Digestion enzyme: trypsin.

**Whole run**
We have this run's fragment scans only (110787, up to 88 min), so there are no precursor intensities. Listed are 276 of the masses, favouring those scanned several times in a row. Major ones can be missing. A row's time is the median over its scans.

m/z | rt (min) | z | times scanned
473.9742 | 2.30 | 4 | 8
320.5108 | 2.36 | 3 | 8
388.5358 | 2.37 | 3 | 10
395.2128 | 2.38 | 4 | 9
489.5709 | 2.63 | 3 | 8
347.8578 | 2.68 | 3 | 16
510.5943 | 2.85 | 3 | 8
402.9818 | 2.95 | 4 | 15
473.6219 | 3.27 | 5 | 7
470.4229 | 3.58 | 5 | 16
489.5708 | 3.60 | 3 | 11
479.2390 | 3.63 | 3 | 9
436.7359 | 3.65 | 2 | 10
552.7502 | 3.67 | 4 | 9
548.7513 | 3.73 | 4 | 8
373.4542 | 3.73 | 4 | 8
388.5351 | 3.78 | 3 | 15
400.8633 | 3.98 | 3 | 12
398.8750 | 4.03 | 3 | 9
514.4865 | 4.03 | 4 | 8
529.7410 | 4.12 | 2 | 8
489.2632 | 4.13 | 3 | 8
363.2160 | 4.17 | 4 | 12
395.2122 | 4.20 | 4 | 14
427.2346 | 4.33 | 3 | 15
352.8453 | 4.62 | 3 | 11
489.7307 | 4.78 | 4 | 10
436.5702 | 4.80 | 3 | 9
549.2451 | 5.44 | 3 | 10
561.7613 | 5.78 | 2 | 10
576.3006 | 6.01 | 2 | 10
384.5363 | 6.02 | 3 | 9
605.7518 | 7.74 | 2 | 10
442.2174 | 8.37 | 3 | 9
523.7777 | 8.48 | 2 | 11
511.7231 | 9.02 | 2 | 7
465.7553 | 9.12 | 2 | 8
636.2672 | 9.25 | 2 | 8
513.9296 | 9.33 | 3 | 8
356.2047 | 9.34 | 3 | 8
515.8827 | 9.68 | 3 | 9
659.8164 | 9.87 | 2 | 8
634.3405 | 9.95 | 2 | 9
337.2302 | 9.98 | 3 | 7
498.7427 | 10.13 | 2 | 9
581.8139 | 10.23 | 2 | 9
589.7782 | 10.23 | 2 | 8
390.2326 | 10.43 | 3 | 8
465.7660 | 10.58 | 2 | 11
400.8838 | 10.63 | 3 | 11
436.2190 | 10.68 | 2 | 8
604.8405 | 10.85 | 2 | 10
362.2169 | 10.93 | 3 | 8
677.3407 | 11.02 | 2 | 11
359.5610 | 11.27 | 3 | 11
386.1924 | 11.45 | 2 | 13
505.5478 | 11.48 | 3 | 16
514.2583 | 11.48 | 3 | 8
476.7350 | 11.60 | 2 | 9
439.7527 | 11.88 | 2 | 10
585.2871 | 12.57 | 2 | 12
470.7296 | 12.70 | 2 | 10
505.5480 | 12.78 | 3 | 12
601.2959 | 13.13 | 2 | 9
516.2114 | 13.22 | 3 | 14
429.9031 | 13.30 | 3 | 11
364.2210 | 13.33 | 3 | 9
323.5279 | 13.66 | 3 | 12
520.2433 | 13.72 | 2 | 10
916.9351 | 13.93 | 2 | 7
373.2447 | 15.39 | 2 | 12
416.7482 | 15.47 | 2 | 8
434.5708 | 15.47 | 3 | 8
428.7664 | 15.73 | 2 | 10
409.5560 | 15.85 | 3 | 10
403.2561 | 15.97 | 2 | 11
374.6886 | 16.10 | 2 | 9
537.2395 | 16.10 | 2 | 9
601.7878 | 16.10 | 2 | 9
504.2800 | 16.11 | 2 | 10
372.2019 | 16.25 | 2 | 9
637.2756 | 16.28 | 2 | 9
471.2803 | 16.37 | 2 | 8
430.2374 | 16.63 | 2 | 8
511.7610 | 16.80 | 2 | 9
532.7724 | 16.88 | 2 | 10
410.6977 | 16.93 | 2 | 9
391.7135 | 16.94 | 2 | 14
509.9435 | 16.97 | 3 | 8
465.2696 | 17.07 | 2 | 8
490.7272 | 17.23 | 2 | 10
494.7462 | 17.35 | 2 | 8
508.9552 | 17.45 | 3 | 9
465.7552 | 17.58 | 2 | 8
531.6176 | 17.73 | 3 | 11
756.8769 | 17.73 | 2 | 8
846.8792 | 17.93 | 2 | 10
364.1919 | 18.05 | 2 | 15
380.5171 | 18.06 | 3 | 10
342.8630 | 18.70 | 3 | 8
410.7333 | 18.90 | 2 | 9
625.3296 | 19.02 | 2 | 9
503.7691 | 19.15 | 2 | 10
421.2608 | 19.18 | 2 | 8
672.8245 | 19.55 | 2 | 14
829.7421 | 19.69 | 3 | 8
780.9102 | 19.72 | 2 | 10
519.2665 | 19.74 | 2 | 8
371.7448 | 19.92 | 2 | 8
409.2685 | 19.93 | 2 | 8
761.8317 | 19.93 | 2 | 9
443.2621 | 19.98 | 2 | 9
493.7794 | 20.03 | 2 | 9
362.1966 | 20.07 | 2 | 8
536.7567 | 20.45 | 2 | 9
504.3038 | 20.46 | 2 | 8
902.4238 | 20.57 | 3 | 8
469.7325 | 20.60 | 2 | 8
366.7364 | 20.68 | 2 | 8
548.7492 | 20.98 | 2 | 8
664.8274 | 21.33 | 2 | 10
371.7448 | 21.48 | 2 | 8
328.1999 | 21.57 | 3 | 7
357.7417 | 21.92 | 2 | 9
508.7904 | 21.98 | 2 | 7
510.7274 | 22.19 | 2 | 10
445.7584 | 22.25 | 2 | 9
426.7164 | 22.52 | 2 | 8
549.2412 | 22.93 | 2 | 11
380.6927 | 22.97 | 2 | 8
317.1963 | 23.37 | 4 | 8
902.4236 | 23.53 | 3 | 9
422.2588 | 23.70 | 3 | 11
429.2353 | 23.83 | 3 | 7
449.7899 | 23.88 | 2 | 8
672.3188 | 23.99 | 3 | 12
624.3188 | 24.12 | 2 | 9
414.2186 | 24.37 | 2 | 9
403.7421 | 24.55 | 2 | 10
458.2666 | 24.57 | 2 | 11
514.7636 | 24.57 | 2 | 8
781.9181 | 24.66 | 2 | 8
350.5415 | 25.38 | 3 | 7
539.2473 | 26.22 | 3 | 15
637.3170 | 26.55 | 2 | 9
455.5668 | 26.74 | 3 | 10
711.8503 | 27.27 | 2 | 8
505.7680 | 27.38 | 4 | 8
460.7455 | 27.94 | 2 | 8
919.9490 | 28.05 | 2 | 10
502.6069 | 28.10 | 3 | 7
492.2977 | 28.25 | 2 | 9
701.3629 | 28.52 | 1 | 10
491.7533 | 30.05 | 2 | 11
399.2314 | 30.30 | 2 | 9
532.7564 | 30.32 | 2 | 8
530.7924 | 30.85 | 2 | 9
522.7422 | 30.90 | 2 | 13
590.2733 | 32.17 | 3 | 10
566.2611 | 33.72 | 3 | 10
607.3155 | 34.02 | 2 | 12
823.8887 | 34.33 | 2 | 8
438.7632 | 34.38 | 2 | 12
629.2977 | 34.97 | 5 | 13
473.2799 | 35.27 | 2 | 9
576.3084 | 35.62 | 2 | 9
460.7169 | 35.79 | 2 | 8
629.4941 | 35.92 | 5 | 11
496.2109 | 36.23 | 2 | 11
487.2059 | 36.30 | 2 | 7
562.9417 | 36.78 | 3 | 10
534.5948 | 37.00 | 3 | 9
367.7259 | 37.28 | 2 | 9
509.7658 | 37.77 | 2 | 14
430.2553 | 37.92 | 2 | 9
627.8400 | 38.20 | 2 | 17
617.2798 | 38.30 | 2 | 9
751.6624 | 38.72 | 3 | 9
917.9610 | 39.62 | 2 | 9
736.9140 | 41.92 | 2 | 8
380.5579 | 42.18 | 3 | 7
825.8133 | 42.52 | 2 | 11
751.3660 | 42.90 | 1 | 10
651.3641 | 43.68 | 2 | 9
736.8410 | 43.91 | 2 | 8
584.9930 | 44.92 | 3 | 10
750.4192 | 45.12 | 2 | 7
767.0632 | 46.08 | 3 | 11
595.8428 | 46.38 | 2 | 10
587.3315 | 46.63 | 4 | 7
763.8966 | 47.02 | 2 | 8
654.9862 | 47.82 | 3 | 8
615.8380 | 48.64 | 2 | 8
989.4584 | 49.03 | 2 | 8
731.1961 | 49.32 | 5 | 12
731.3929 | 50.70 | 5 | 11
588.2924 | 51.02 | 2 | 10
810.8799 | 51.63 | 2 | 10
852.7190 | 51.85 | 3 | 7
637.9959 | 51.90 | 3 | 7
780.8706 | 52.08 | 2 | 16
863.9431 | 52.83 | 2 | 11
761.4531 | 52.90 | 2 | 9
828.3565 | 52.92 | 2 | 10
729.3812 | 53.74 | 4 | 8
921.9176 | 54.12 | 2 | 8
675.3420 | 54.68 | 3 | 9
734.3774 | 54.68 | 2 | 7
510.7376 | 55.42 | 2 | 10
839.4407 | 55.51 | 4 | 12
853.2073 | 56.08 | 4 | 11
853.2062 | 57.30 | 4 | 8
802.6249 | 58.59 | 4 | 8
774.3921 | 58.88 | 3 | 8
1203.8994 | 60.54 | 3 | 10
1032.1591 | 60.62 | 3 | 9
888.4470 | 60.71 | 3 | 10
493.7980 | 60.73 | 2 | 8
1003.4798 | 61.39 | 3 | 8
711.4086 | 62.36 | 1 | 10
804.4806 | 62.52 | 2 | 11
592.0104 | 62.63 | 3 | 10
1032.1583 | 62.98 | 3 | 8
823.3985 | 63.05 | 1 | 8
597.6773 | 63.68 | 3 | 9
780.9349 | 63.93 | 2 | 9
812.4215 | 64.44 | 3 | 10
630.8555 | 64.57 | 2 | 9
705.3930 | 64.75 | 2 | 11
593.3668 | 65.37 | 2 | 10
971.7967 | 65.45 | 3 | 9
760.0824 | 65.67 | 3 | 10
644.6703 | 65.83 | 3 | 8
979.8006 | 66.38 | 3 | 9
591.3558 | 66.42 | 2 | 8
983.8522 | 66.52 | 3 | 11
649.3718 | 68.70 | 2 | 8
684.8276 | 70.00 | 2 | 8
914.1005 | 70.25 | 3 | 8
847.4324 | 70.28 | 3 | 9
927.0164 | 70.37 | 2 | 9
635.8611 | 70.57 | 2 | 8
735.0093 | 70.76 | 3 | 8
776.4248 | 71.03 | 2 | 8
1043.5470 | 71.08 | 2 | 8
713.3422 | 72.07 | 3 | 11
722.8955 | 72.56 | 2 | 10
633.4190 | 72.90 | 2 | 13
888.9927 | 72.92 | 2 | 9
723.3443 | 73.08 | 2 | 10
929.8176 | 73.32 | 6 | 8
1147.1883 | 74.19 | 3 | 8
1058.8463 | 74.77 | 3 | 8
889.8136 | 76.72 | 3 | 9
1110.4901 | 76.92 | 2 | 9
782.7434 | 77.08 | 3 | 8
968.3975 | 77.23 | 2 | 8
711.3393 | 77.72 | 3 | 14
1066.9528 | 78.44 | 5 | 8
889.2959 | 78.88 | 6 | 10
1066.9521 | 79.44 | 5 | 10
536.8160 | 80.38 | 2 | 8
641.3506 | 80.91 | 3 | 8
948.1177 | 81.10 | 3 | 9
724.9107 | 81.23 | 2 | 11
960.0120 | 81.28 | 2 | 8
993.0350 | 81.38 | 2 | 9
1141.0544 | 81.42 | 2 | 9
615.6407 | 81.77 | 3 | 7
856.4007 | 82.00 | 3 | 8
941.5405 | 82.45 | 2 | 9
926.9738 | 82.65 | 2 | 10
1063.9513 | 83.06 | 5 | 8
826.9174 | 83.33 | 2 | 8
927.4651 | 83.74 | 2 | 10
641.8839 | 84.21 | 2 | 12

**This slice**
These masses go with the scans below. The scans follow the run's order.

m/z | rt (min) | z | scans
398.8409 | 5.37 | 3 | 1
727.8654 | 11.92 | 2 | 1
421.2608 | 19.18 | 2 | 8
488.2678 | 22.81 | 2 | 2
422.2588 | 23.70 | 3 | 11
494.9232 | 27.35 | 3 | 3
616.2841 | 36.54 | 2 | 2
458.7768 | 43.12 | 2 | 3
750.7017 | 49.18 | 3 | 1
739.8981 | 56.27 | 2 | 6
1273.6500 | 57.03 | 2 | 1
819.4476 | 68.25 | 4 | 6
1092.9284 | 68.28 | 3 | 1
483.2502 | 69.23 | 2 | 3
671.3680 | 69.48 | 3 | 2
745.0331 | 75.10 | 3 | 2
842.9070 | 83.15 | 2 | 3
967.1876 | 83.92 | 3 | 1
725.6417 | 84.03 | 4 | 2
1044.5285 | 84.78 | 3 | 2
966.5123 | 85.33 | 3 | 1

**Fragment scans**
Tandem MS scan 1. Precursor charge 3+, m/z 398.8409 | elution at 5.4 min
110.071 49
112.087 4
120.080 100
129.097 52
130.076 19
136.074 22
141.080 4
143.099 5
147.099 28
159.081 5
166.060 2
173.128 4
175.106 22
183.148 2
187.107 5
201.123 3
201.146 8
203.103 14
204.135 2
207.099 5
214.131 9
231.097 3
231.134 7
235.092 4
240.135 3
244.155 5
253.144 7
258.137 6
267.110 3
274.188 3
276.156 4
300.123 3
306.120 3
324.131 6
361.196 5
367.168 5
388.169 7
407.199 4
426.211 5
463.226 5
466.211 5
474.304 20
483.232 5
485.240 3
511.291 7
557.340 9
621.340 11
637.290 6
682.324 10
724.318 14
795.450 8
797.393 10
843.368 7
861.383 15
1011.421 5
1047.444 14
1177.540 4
Top candidate: FGEHSTEMEK - 99%
Peak annotations: 110.071: Imm-H | 120.080: Imm-F | 276.156: y2 | 306.120: GEH-H2O internal | 324.131: GEH internal | 407.199: y3 | 637.290: y5 | 724.318: y6 | 843.368: y7-H2O | 861.383: y7 | 1047.444: y9

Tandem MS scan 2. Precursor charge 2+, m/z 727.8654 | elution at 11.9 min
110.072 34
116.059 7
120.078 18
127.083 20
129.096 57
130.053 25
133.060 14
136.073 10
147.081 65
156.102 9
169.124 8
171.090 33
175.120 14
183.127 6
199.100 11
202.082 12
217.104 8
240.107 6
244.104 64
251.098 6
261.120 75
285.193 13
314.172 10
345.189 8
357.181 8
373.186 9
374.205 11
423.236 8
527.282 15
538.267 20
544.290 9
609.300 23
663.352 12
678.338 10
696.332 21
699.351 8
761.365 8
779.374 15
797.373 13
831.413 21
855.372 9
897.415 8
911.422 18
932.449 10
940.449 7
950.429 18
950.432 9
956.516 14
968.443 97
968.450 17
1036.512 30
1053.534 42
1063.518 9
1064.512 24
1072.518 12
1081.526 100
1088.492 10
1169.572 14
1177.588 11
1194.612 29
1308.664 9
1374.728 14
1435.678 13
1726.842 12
Top candidate: IATHDASTNGLINQ - 99%
Peak annotations: 110.072: Imm-H | 261.120: y2 | 357.181: y3-NH3 | 374.205: y3 | 423.236: b4 | 527.282: y5-NH3 | 538.267: b5 | 609.300: b6 | 696.332: b7 | 779.374: b8-H2O | 797.373: b8 | 911.422: b9 | 940.449: a10 | 950.432: b10-H2O | 968.443: b10 | 1053.534: a11 | 1063.518: b11-H2O | 1064.512: b11-NH3 | 1081.526: b11 | 1169.572: y11 | 1177.588: b12-NH3 | 1194.612: b12 | 1308.664: b13

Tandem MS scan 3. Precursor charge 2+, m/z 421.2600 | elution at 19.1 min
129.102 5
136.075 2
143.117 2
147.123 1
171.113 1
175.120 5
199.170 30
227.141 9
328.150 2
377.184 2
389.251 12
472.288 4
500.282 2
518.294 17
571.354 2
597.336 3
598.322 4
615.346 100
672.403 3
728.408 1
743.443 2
Top candidate: LLPETLR - 99%
Peak annotations: 175.120: y1 | 328.150: PET internal | 389.251: y3 | 500.282: y4-H2O | 518.294: y4 | 597.336: y5-H2O | 598.322: y5-NH3 | 615.346: y5

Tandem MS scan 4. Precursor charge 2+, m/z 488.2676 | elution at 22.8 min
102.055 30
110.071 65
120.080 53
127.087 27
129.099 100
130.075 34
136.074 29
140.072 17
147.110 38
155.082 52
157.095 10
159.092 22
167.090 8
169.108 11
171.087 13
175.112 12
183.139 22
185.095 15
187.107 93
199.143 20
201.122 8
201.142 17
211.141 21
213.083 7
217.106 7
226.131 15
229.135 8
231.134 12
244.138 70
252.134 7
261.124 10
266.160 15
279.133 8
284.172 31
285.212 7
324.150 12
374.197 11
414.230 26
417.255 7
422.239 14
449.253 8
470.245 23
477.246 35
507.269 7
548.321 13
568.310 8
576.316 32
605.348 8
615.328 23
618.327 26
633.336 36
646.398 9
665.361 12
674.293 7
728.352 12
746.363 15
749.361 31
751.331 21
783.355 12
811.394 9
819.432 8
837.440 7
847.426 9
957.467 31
Top candidate: GVPGPPGAVGPA - 99%
Peak annotations: 157.095: b2 | 187.107: y2 | 414.230: y5 | 568.310: y7 | 615.328: b8-H2O | 633.336: b8 | 665.361: y8 | 819.432: y10

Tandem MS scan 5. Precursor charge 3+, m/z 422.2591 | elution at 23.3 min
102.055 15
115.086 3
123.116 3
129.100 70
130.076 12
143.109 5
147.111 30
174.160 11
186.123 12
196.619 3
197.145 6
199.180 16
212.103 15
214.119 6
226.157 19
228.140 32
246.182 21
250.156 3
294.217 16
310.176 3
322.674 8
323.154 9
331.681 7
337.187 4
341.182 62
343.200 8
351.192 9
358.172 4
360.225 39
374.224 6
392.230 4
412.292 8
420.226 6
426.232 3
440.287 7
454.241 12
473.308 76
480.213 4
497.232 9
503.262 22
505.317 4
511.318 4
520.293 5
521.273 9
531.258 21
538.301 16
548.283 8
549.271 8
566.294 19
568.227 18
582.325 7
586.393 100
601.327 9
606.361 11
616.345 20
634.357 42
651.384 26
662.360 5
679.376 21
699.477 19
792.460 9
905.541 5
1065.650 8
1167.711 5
Top candidate: PKPNELLINVK - 90%
Peak annotations: 102.055: Imm-E | 147.111: y1 | 186.123: NV-CO internal | 212.103: PN internal | 214.119: NV internal | 226.157: b2 | 246.182: y2 | 331.681: b6-NH3++ | 343.200: y3-NH3 | 360.225: y3 | 420.226: b4-NH3 | 440.287: LINV internal | 473.308: y4 | 538.301: a5 | 548.283: b5-H2O | 549.271: b5-NH3 | 566.294: b5 | 586.393: y5 | 651.384: a6 | 679.376: b6 | 699.477: y6 | 792.460: b7 | 905.541: b8 | 1167.711: y10

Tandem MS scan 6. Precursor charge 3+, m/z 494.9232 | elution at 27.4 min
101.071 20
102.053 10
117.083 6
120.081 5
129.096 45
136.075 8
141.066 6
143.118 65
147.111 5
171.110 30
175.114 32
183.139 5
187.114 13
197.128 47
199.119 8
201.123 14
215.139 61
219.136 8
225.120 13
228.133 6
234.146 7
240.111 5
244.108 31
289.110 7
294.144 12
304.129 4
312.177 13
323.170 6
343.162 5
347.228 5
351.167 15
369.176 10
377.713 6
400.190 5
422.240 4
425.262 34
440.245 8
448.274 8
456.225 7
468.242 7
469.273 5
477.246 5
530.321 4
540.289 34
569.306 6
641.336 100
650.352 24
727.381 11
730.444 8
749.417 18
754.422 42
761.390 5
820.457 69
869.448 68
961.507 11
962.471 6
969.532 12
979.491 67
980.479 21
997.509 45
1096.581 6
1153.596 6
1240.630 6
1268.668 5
Top candidate: ELSGVQDITDLHR - 99%
Peak annotations: 101.071: Imm-Q | 102.053: a1 | 201.123: LS internal | 215.139: a2 | 225.120: b2-H2O | 228.133: VQ internal | 312.177: y2 | 343.162: VQD internal | 369.176: b4-H2O | 377.713: y6++ | 425.262: y3 | 468.242: b5-H2O | 540.289: y4 | 641.336: y5 | 754.422: y6 | 869.448: y7 | 979.491: y8-H2O | 980.479: y8-NH3 | 997.509: y8 | 1096.581: y9 | 1153.596: y10 | 1240.630: y11

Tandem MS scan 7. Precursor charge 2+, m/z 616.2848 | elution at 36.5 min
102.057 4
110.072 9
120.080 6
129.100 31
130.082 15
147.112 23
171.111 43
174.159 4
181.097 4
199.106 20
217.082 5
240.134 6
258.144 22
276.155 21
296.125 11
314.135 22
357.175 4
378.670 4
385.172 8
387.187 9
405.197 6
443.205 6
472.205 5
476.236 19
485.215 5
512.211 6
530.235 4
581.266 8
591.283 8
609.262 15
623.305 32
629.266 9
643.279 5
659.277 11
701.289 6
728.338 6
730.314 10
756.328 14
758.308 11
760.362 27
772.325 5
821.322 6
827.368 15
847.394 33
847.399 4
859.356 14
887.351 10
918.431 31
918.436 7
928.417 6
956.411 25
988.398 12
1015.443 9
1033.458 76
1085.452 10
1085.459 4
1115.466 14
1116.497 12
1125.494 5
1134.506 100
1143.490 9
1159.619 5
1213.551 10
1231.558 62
Top candidate: PTDASHFAEEK - 99%
Peak annotations: 110.072: Imm-H | 120.080: Imm-F | 147.112: y1 | 171.111: a2 | 181.097: b2-H2O | 199.106: b2 | 217.082: TD internal | 258.144: y2-H2O | 276.155: y2 | 296.125: b3-H2O | 314.135: b3 | 357.175: a4 | 378.670: b7++ | 385.172: b4 | 387.187: y3-H2O | 405.197: y3 | 443.205: ASHF internal | 472.205: b5 | 476.236: y4 | 485.215: HFAE internal | 581.266: a6 | 609.262: b6 | 623.305: y5 | 728.338: a7 | 756.328: b7 | 760.362: y6 | 827.368: b8 | 847.394: y7 | 918.431: y8 | 928.417: a9 | 956.411: b9 | 1015.443: y9-H2O | 1033.458: y9 | 1085.452: b10 | 1116.497: y10-H2O | 1134.506: y10 | 1231.558: p

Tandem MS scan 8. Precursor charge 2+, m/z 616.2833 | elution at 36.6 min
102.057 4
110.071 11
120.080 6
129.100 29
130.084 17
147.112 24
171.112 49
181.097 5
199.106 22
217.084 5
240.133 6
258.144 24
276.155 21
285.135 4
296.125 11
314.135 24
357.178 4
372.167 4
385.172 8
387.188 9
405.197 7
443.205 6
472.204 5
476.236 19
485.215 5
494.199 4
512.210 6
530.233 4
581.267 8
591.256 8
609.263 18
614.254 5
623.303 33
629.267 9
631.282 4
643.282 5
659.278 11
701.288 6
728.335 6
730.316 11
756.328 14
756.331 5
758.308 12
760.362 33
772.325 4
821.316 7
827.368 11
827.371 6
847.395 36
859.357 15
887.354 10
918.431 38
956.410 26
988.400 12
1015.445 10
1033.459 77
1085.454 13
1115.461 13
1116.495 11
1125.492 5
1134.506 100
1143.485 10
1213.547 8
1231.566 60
The same precursor as scan 7 and at about the same time. The peaks in common include scan 7's y3, y4, y5, y6, y7, y8, y9 and y10.
Top candidate: PTDASHFAEEK - 99%
Peak annotations: 110.071: Imm-H | 120.080: Imm-F | 147.112: y1 | 171.112: a2 | 181.097: b2-H2O | 199.106: b2 | 217.084: TD internal | 258.144: y2-H2O | 276.155: y2 | 285.135: HF internal | 296.125: b3-H2O | 314.135: b3 | 357.178: a4 | 372.167: y6-NH3++ | 385.172: b4 | 387.188: y3-H2O | 405.197: y3 | 443.205: ASHF internal | 472.204: b5 | 476.236: y4 | 485.215: HFAE internal | 581.267: a6 | 591.256: b6-H2O | 609.263: b6 | 623.303: y5 | 728.335: a7 | 756.331: b7 | 760.362: y6 | 827.368: b8 | 847.395: y7 | 918.431: y8 | 956.410: b9 | 1015.445: y9-H2O | 1033.459: y9 | 1085.454: b10 | 1116.495: y10-H2O | 1134.506: y10 | 1231.566: p

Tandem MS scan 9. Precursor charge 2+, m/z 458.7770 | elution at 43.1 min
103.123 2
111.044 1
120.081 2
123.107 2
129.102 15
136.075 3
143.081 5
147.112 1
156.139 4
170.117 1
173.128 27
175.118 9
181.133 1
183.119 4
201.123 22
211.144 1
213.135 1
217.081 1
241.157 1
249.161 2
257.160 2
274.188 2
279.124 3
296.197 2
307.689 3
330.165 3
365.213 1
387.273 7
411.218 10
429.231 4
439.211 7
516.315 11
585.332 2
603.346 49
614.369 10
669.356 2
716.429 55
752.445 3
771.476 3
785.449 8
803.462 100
Top candidate: ISLSELVR - 99%
Peak annotations: 173.128: a2 | 175.118: y1 | 201.123: b2 | 217.081: SE internal | 257.160: y2-NH3 | 274.188: y2 | 296.197: b3-H2O | 330.165: LSE internal | 387.273: y3 | 429.231: SELV internal | 516.315: y4 | 585.332: y5-H2O | 603.346: y5 | 716.429: y6 | 785.449: y7-H2O | 803.462: y7

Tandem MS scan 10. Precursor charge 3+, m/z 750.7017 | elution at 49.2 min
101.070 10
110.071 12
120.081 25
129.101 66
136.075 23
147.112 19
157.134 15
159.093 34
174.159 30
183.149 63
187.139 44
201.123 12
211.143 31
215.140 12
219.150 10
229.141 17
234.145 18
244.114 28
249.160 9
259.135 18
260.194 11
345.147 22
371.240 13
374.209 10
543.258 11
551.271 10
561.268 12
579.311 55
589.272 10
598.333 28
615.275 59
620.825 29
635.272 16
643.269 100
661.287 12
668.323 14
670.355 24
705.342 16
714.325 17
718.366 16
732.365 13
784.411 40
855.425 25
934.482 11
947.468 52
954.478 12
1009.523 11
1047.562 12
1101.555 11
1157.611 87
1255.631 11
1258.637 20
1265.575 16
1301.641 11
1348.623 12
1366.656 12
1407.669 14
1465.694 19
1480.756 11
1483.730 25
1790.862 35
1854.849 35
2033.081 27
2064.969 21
Top candidate: LAPIYENM[+15.9949]AEFVHEAEELK with an M+1 precursor - 80%; LAP[+15.9949]IYENMAEFVHEAEELK with an M+1 precursor - 10%
The site of the modification is ambiguous.
Peak annotations, taking the likeliest candidate: 110.071: Imm-H | 120.081: Imm-F | 129.101: y1-H2O | 136.075: Imm-Y | 147.112: y1 | 157.134: a2 | 260.194: y2 | 718.366: y6 | 855.425: y7 | 954.478: y8 | 1101.555: y9 | 1301.641: y11 | 1854.849: y15 | 2064.969: y17

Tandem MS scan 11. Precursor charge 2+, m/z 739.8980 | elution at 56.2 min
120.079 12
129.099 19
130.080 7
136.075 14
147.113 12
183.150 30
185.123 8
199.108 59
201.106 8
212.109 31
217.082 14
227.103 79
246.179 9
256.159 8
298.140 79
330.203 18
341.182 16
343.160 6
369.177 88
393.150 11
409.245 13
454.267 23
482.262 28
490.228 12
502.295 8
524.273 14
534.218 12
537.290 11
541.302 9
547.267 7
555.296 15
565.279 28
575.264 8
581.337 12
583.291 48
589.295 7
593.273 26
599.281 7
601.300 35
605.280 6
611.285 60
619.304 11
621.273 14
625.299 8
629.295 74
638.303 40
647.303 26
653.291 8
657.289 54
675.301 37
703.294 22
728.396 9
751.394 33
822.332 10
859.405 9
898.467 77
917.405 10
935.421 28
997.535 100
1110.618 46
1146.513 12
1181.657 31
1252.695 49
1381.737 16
Top candidate: PEAAIVFINDYVK - 99%
Peak annotations: 120.079: Imm-F | 136.075: Imm-Y | 147.113: y1 | 199.108: a2 | 227.103: b2 | 246.179: y2 | 298.140: b3 | 341.182: a4 | 343.160: IND internal | 369.177: b4 | 409.245: y3 | 454.267: a5 | 482.262: b5 | 490.228: FIND internal | 524.273: y4 | 728.396: b7 | 751.394: y6 | 898.467: y7 | 997.535: y8 | 1110.618: y9 | 1181.657: y10 | 1252.695: y11 | 1381.737: y12

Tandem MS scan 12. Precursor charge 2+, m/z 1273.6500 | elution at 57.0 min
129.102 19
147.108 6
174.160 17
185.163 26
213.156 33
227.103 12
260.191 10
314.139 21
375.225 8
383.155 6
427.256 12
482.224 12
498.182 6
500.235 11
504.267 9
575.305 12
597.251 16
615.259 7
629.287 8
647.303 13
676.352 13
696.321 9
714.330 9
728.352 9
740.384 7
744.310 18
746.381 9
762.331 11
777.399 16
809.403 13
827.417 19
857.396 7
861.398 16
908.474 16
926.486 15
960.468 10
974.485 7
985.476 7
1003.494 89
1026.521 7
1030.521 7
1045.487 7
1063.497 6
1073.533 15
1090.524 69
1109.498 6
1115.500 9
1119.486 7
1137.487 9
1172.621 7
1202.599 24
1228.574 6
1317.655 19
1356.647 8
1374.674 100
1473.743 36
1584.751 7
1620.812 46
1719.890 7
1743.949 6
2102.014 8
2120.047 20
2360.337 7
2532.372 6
Top candidate: IVVDPESSVFVGNLSPETTAEDLK - 99%
Peak annotations: 129.102: y1-H2O | 185.163: a2 | 227.103: PE internal | 375.225: y3 | 427.256: b4 | 500.235: PESSV internal | 504.267: y4 | 575.305: y5 | 647.303: PESSVF internal | 676.352: y6 | 740.384: b7 | 777.399: y7 | 809.403: b8-H2O | 827.417: b8 | 908.474: b9-H2O | 926.486: b9 | 985.476: y9-H2O | 1003.494: y9 | 1090.524: y10 | 1172.621: b11 | 1317.655: y12 | 1374.674: y13 | 1473.743: y14 | 1620.812: y15 | 1719.890: y16 | 2102.014: y20-H2O | 2120.047: y20

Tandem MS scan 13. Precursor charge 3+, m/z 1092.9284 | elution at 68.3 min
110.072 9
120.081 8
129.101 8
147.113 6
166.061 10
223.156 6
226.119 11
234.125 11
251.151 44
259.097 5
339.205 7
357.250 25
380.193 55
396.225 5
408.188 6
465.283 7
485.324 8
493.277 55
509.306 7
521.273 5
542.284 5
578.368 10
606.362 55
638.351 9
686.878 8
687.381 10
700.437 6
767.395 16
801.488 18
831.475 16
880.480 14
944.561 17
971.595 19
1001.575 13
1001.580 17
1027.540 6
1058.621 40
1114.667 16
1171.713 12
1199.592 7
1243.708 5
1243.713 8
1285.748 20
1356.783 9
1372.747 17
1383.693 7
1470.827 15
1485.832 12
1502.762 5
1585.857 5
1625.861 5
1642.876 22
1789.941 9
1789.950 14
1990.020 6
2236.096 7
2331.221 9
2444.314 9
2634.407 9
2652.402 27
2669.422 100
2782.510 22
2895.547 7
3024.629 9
Top candidate: LHEILPQLGIEEIFGDNANLSGITNTKPLK with an M+2 precursor - 99%
Peak annotations: 110.072: Imm-H | 120.081: Imm-F | 147.113: y1 | 223.156: a2 | 226.119: PQ internal | 251.151: b2 | 339.205: LPQ internal | 357.250: y3 | 380.193: b3 | 396.225: PQLG internal | 465.283: a4 | 493.277: b4 | 509.306: PQLGI internal | 578.368: a5 | 606.362: b5 | 638.351: PQLGIE internal | 686.878: b12++ | 687.381: b12++ M+1 | 700.437: y6 | 801.488: y7 | 831.475: b7 | 944.561: b8 | 971.595: y9 | 1001.580: b9 | 1058.621: y10 | 1114.667: b10 | 1171.713: y11 | 1243.708: b11 | 1285.748: y12 | 1356.783: y13 | 1372.747: b12 | 1470.827: y14 | 1485.832: b13 | 1585.857: y15 | 1625.861: y16-NH3 | 1642.876: y16 | 1789.941: y17 | 1990.020: b18 | 2331.221: y22 | 2444.314: y23 | 2652.402: y25-NH3 | 2669.422: y25 | 2782.510: y26 | 3024.629: y28

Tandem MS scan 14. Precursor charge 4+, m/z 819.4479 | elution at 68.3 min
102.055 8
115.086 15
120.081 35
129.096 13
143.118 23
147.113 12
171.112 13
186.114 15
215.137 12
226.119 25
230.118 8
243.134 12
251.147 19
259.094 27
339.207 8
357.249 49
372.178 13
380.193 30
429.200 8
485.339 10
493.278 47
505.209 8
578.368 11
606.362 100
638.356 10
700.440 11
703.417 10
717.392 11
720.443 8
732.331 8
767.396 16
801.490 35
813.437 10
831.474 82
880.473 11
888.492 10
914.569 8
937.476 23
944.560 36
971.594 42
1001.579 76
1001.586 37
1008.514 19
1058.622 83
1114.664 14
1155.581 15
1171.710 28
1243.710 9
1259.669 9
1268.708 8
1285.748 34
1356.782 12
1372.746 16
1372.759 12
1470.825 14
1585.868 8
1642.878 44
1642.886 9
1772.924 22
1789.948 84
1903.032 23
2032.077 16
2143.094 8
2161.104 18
Top candidate: LHEILPQLGIEEIFGDNANLSGITNTKPLK - 99%
Peak annotations: 102.055: Imm-E | 120.081: Imm-F | 143.118: LG-CO internal | 147.113: y1 | 171.112: LG internal | 215.137: IT internal | 226.119: PQ internal | 243.134: EI internal | 251.147: b2 | 259.094: EE internal | 357.249: y3 | 372.178: IEE internal | 380.193: b3 | 429.200: GIEE internal | 485.339: y4 | 493.278: b4 | 578.368: a5 | 606.362: b5 | 638.356: PQLGIE internal | 700.440: y6 | 703.417: b6 | 801.490: y7 | 813.437: y16-NH3++ | 831.474: b7 | 914.569: y8 | 944.560: b8 | 971.594: y9 | 1001.579: b9 | 1058.622: y10 | 1114.664: b10 | 1171.710: y11 | 1243.710: b11 | 1268.708: y12-NH3 | 1285.748: y12 | 1356.782: y13 | 1372.746: b12 | 1470.825: y14 | 1585.868: y15 | 1642.878: y16 | 1772.924: y17-NH3 | 1789.948: y17 | 1903.032: y18 | 2032.077: y19 | 2143.094: y20-H2O | 2161.104: y20

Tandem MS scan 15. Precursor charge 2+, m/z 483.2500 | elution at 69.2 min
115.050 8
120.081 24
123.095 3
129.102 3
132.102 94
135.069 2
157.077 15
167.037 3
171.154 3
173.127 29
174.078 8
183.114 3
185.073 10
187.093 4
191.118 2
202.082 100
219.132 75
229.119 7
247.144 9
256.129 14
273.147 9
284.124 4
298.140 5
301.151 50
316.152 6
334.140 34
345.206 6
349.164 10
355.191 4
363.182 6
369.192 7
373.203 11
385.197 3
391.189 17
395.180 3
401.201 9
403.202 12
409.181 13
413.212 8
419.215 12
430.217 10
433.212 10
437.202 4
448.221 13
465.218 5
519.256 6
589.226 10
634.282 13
Top candidate: SNVFADLSL - 99%
Peak annotations: 120.081: Imm-F | 132.102: y1 | 202.082: b2 | 219.132: y2 | 229.119: DL internal | 247.144: VF internal | 284.124: b3-NH3 | 298.140: DLS-H2O internal | 301.151: b3 | 316.152: DLS internal | 334.140: FAD internal | 448.221: b4 | 519.256: b5 | 634.282: b6

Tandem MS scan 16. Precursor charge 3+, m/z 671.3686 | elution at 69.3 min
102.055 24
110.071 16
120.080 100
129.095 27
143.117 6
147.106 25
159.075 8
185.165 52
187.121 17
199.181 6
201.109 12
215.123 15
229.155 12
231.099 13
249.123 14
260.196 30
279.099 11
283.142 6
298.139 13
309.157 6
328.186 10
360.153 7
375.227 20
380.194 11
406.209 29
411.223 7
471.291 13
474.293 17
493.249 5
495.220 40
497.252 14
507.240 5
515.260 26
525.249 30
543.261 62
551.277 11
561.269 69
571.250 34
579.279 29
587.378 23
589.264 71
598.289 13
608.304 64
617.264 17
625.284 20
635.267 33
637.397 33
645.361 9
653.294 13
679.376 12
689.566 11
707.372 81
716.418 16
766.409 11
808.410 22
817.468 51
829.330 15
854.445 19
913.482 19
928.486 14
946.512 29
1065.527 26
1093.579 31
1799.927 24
Top candidate: VIPPNADLVFETELVDIK - 99%
Peak annotations: 102.055: Imm-E | 120.080: Imm-F | 185.165: a2 | 260.196: y2 | 283.142: PNA internal | 309.157: PPN internal | 328.186: DLV internal | 375.227: y3 | 380.194: PPNA internal | 474.293: y4 | 495.220: PPNAD internal | 587.378: y5 | 608.304: PPNADL internal | 679.376: a7 | 707.372: b7 | 716.418: y6 | 817.468: y7 | 946.512: y8 | 1093.579: y9 | 1799.927: y16

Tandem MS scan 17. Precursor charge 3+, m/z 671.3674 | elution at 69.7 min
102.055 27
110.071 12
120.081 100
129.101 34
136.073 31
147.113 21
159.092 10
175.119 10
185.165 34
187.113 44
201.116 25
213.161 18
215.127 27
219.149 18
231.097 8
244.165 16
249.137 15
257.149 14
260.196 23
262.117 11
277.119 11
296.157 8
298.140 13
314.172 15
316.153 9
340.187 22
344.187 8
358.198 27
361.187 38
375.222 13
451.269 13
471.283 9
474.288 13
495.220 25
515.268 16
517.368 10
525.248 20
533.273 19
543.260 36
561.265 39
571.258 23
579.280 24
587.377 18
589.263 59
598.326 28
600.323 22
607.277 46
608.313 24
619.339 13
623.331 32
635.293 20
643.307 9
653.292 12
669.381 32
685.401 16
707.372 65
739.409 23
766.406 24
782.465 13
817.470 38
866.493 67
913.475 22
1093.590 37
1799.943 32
Same precursor as scan 16 and at about the same time. Shared peaks include scan 16's b7, y2, y3, y4, y5, y7, y9 and y16.
Top candidate: VIPPNADLVFETELVDIK - 99%
Peak annotations: 102.055: Imm-E | 120.081: Imm-F | 129.101: y1-H2O | 147.113: y1 | 185.165: a2 | 213.161: b2 | 260.196: y2 | 358.198: y3-NH3 | 375.222: y3 | 474.288: y4 | 495.220: PPNAD internal | 587.377: y5 | 707.372: b7 | 817.470: y7 | 1093.590: y9 | 1799.943: y16

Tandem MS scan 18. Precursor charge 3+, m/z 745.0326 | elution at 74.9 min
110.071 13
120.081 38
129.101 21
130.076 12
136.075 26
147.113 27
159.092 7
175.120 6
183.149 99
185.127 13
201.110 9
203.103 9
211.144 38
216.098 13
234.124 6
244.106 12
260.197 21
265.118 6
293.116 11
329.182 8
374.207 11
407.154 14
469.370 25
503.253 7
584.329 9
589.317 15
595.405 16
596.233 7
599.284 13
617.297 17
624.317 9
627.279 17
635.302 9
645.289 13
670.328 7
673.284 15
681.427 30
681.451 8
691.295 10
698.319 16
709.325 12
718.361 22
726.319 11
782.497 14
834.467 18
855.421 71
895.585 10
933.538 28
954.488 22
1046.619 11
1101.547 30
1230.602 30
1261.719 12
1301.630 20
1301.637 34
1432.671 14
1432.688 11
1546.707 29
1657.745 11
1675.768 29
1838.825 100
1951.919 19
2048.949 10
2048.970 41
Top candidate: LAPIYENMAEFVHEAEELK - 99%
Peak annotations: 110.071: Imm-H | 120.081: Imm-F | 129.101: y1-H2O | 136.075: Imm-Y | 147.113: y1 | 183.149: PI-CO internal | 185.127: b2 | 211.144: PI internal | 260.197: y2 | 374.207: PIY internal | 407.154: YEN internal | 503.253: PIYE internal | 589.317: y5 | 617.297: PIYEN internal | 718.361: y6 | 855.421: y7 | 954.488: y8 | 1101.547: y9 | 1230.602: y10 | 1301.637: y11 | 1432.671: y12 | 1546.707: y13 | 1657.745: y14-H2O | 1675.768: y14 | 1838.825: y15 | 1951.919: y16 | 2048.970: y17

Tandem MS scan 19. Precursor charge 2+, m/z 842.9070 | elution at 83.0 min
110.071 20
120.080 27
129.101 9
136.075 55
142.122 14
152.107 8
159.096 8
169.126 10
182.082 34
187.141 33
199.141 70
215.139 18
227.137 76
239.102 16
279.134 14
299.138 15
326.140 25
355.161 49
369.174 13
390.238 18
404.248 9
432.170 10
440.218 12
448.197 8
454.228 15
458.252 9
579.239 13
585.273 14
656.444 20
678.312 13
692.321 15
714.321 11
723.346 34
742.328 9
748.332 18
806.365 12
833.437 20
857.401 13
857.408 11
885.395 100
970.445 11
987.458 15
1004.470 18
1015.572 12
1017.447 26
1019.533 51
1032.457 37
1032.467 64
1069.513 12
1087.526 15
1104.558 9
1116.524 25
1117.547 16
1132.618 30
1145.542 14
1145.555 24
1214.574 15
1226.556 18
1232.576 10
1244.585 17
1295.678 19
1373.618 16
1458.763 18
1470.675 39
Top candidate: LTPEQVMYHFISGY - 99%
Peak annotations: 110.071: Imm-H | 120.080: Imm-F | 136.075: Imm-Y | 182.082: y1 | 187.141: a2 | 215.139: b2 | 239.102: y2 | 326.140: y3 | 355.161: PEQ internal | 432.170: MYH internal | 448.197: YHF internal | 454.228: PEQV internal | 579.239: MYHF internal | 585.273: PEQVM internal | 678.312: y11-H2O++ | 723.346: y6 | 748.332: PEQVMY internal | 1017.447: y8 | 1116.524: y9 | 1226.556: y10-H2O | 1244.585: y10 | 1373.618: y11 | 1470.675: y12

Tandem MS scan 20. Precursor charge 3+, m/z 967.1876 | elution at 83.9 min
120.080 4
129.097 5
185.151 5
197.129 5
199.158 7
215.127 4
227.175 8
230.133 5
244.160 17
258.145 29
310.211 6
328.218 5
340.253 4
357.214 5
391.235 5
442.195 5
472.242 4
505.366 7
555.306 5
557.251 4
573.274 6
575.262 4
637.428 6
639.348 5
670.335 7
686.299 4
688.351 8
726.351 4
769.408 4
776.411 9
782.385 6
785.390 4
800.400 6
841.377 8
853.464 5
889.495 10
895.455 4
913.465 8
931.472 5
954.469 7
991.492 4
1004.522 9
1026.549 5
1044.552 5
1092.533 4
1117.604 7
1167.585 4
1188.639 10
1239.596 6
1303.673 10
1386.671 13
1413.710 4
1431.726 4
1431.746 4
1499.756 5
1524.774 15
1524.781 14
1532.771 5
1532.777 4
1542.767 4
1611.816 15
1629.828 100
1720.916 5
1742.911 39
Top candidate: SGIVDSGTTLLILPTQDALDLHTFFPK - 99%
Peak annotations: 120.080: Imm-F | 227.175: LL internal | 258.145: b3 | 357.214: b4 | 391.235: y3 | 442.195: PTQD internal | 472.242: b5 | 639.348: y5 | 776.411: y6 | 889.495: y7 | 913.465: b10-H2O | 931.472: b10 | 1004.522: y8 | 1026.549: b11-H2O | 1044.552: b11 | 1117.604: y9 | 1188.639: y10 | 1303.673: y11 | 1413.710: y12-H2O | 1431.726: y12 | 1532.777: y13 | 1611.816: y14-H2O | 1629.828: y14 | 1742.911: y15

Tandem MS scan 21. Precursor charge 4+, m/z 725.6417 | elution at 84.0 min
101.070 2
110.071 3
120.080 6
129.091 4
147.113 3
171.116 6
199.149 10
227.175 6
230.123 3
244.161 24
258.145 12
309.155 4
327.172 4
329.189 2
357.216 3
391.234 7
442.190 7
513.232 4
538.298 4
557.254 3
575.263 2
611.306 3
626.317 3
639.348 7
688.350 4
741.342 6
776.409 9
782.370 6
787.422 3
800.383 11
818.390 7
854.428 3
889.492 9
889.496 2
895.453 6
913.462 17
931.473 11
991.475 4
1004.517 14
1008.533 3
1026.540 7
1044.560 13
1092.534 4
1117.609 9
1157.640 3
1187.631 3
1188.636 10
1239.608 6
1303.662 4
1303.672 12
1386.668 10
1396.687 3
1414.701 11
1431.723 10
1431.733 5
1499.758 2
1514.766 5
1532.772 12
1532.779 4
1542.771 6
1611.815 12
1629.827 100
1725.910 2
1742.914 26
Same neutral mass as scan 20, in a different charge state and at about the same time. Recurring here: that scan's y8, y9, y10, y11, y12, y13, y14 and y15.
Top candidate: SGIVDSGTTLLILPTQDALDLHTFFPK - 99%
Peak annotations: 101.070: Imm-Q | 110.071: Imm-H | 120.080: Imm-F | 147.113: y1 | 227.175: LL internal | 258.145: b3 | 357.216: b4 | 391.234: y3 | 442.190: PTQD internal | 513.232: PTQDA internal | 538.298: y4 | 626.317: PTQDAL internal | 639.348: y5 | 776.409: y6 | 800.383: b9-H2O | 818.390: b9 | 889.492: y7 | 913.462: b10-H2O | 931.473: b10 | 1004.517: y8 | 1026.540: b11-H2O | 1044.560: b11 | 1117.609: y9 | 1157.640: b12 | 1188.636: y10 | 1303.672: y11 | 1414.701: y12-NH3 | 1431.723: y12 | 1514.766: y13-H2O | 1532.772: y13 | 1611.815: y14-H2O | 1629.827: y14 | 1742.914: y15

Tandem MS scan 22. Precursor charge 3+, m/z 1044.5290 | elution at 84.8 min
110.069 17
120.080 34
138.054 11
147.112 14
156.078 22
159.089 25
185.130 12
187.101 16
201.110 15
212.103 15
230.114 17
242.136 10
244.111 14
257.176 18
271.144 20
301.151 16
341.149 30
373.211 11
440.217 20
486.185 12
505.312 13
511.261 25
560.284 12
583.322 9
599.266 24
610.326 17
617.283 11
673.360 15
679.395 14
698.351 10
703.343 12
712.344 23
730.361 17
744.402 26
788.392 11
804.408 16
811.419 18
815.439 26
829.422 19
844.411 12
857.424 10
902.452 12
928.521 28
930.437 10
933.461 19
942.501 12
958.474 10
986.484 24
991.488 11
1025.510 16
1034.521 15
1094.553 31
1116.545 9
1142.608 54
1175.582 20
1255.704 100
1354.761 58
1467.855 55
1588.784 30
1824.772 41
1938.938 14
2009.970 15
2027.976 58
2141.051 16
Top candidate: GEELSM[+15.9949]LVLLPNEVDGLQELEDQLTAEK with an M+3 precursor - 40%; SAAAVEVASFLNGNIIEHDVPEEFFANLK - 15%
The fragments do not clearly separate these candidates.
Peak annotations, taking the likeliest candidate: 147.112: y1 | 599.266: b6-CH4SO | 804.408: y7 | 811.419: b8-CH4SO | 844.411: y15++ | 857.424: b8-H2O | 933.461: y8 | 1175.582: y10 | 1588.784: y14 | 2009.970: y18-H2O | 2027.976: y18 | 2141.051: y19

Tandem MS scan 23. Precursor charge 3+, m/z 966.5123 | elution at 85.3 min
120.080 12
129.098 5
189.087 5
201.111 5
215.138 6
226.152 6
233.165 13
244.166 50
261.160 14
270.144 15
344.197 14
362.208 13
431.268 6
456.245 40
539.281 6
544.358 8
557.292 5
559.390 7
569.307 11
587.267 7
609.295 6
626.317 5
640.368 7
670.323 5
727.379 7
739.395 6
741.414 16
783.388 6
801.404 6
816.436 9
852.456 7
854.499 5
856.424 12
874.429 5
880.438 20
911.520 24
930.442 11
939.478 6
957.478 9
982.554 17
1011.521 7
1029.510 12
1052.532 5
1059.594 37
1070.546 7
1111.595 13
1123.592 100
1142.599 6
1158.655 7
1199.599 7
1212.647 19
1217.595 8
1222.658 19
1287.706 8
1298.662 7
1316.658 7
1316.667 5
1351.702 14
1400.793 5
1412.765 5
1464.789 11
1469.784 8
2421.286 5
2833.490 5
Top candidate: TSGGLVLEEGRLRLTPSASSQSSIWHK with an M+1 precursor - 60%
Peak annotations: 189.087: b2 | 609.295: y11++ | 739.395: b8-H2O | 741.414: b14++ | 1070.546: y19++ | 1199.599: y11-H2O | 1212.647: b12 | 1217.595: y11 | 1298.662: b25-NH3++ | 1351.702: b13-NH3 | 1464.789: b14-NH3

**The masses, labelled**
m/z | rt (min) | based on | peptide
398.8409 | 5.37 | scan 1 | FGEHSTEMEK
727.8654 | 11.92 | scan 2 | IATHDASTNGLINQ
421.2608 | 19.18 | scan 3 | LLPETLR
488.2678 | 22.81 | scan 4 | GVPGPPGAVGPA
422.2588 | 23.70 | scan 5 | PKPNELLINVK
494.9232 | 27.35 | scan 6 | ELSGVQDITDLHR
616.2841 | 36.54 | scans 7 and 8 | PTDASHFAEEK
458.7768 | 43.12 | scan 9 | ISLSELVR
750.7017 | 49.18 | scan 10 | LAPIYENM[+15.9949]AEFVHEAEELK with an M+1 precursor (site uncertain)
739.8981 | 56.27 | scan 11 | PEAAIVFINDYVK
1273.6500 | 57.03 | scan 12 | IVVDPESSVFVGNLSPETTAEDLK
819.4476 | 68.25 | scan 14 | LHEILPQLGIEEIFGDNANLSGITNTKPLK
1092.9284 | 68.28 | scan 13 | LHEILPQLGIEEIFGDNANLSGITNTKPLK with an M+2 precursor
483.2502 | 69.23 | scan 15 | SNVFADLSL
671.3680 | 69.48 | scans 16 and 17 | VIPPNADLVFETELVDIK
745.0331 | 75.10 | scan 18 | LAPIYENMAEFVHEAEELK
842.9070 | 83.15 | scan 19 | LTPEQVMYHFISGY
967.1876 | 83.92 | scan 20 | SGIVDSGTTLLILPTQDALDLHTFFPK
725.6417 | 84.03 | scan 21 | SGIVDSGTTLLILPTQDALDLHTFFPK
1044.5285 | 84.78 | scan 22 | GEELSM[+15.9949]LVLLPNEVDGLQELEDQLTAEK with an M+3 precursor (only a guess)
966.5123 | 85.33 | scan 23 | TSGGLVLEEGRLRLTPSASSQSSIWHK with an M+1 precursor (uncertain)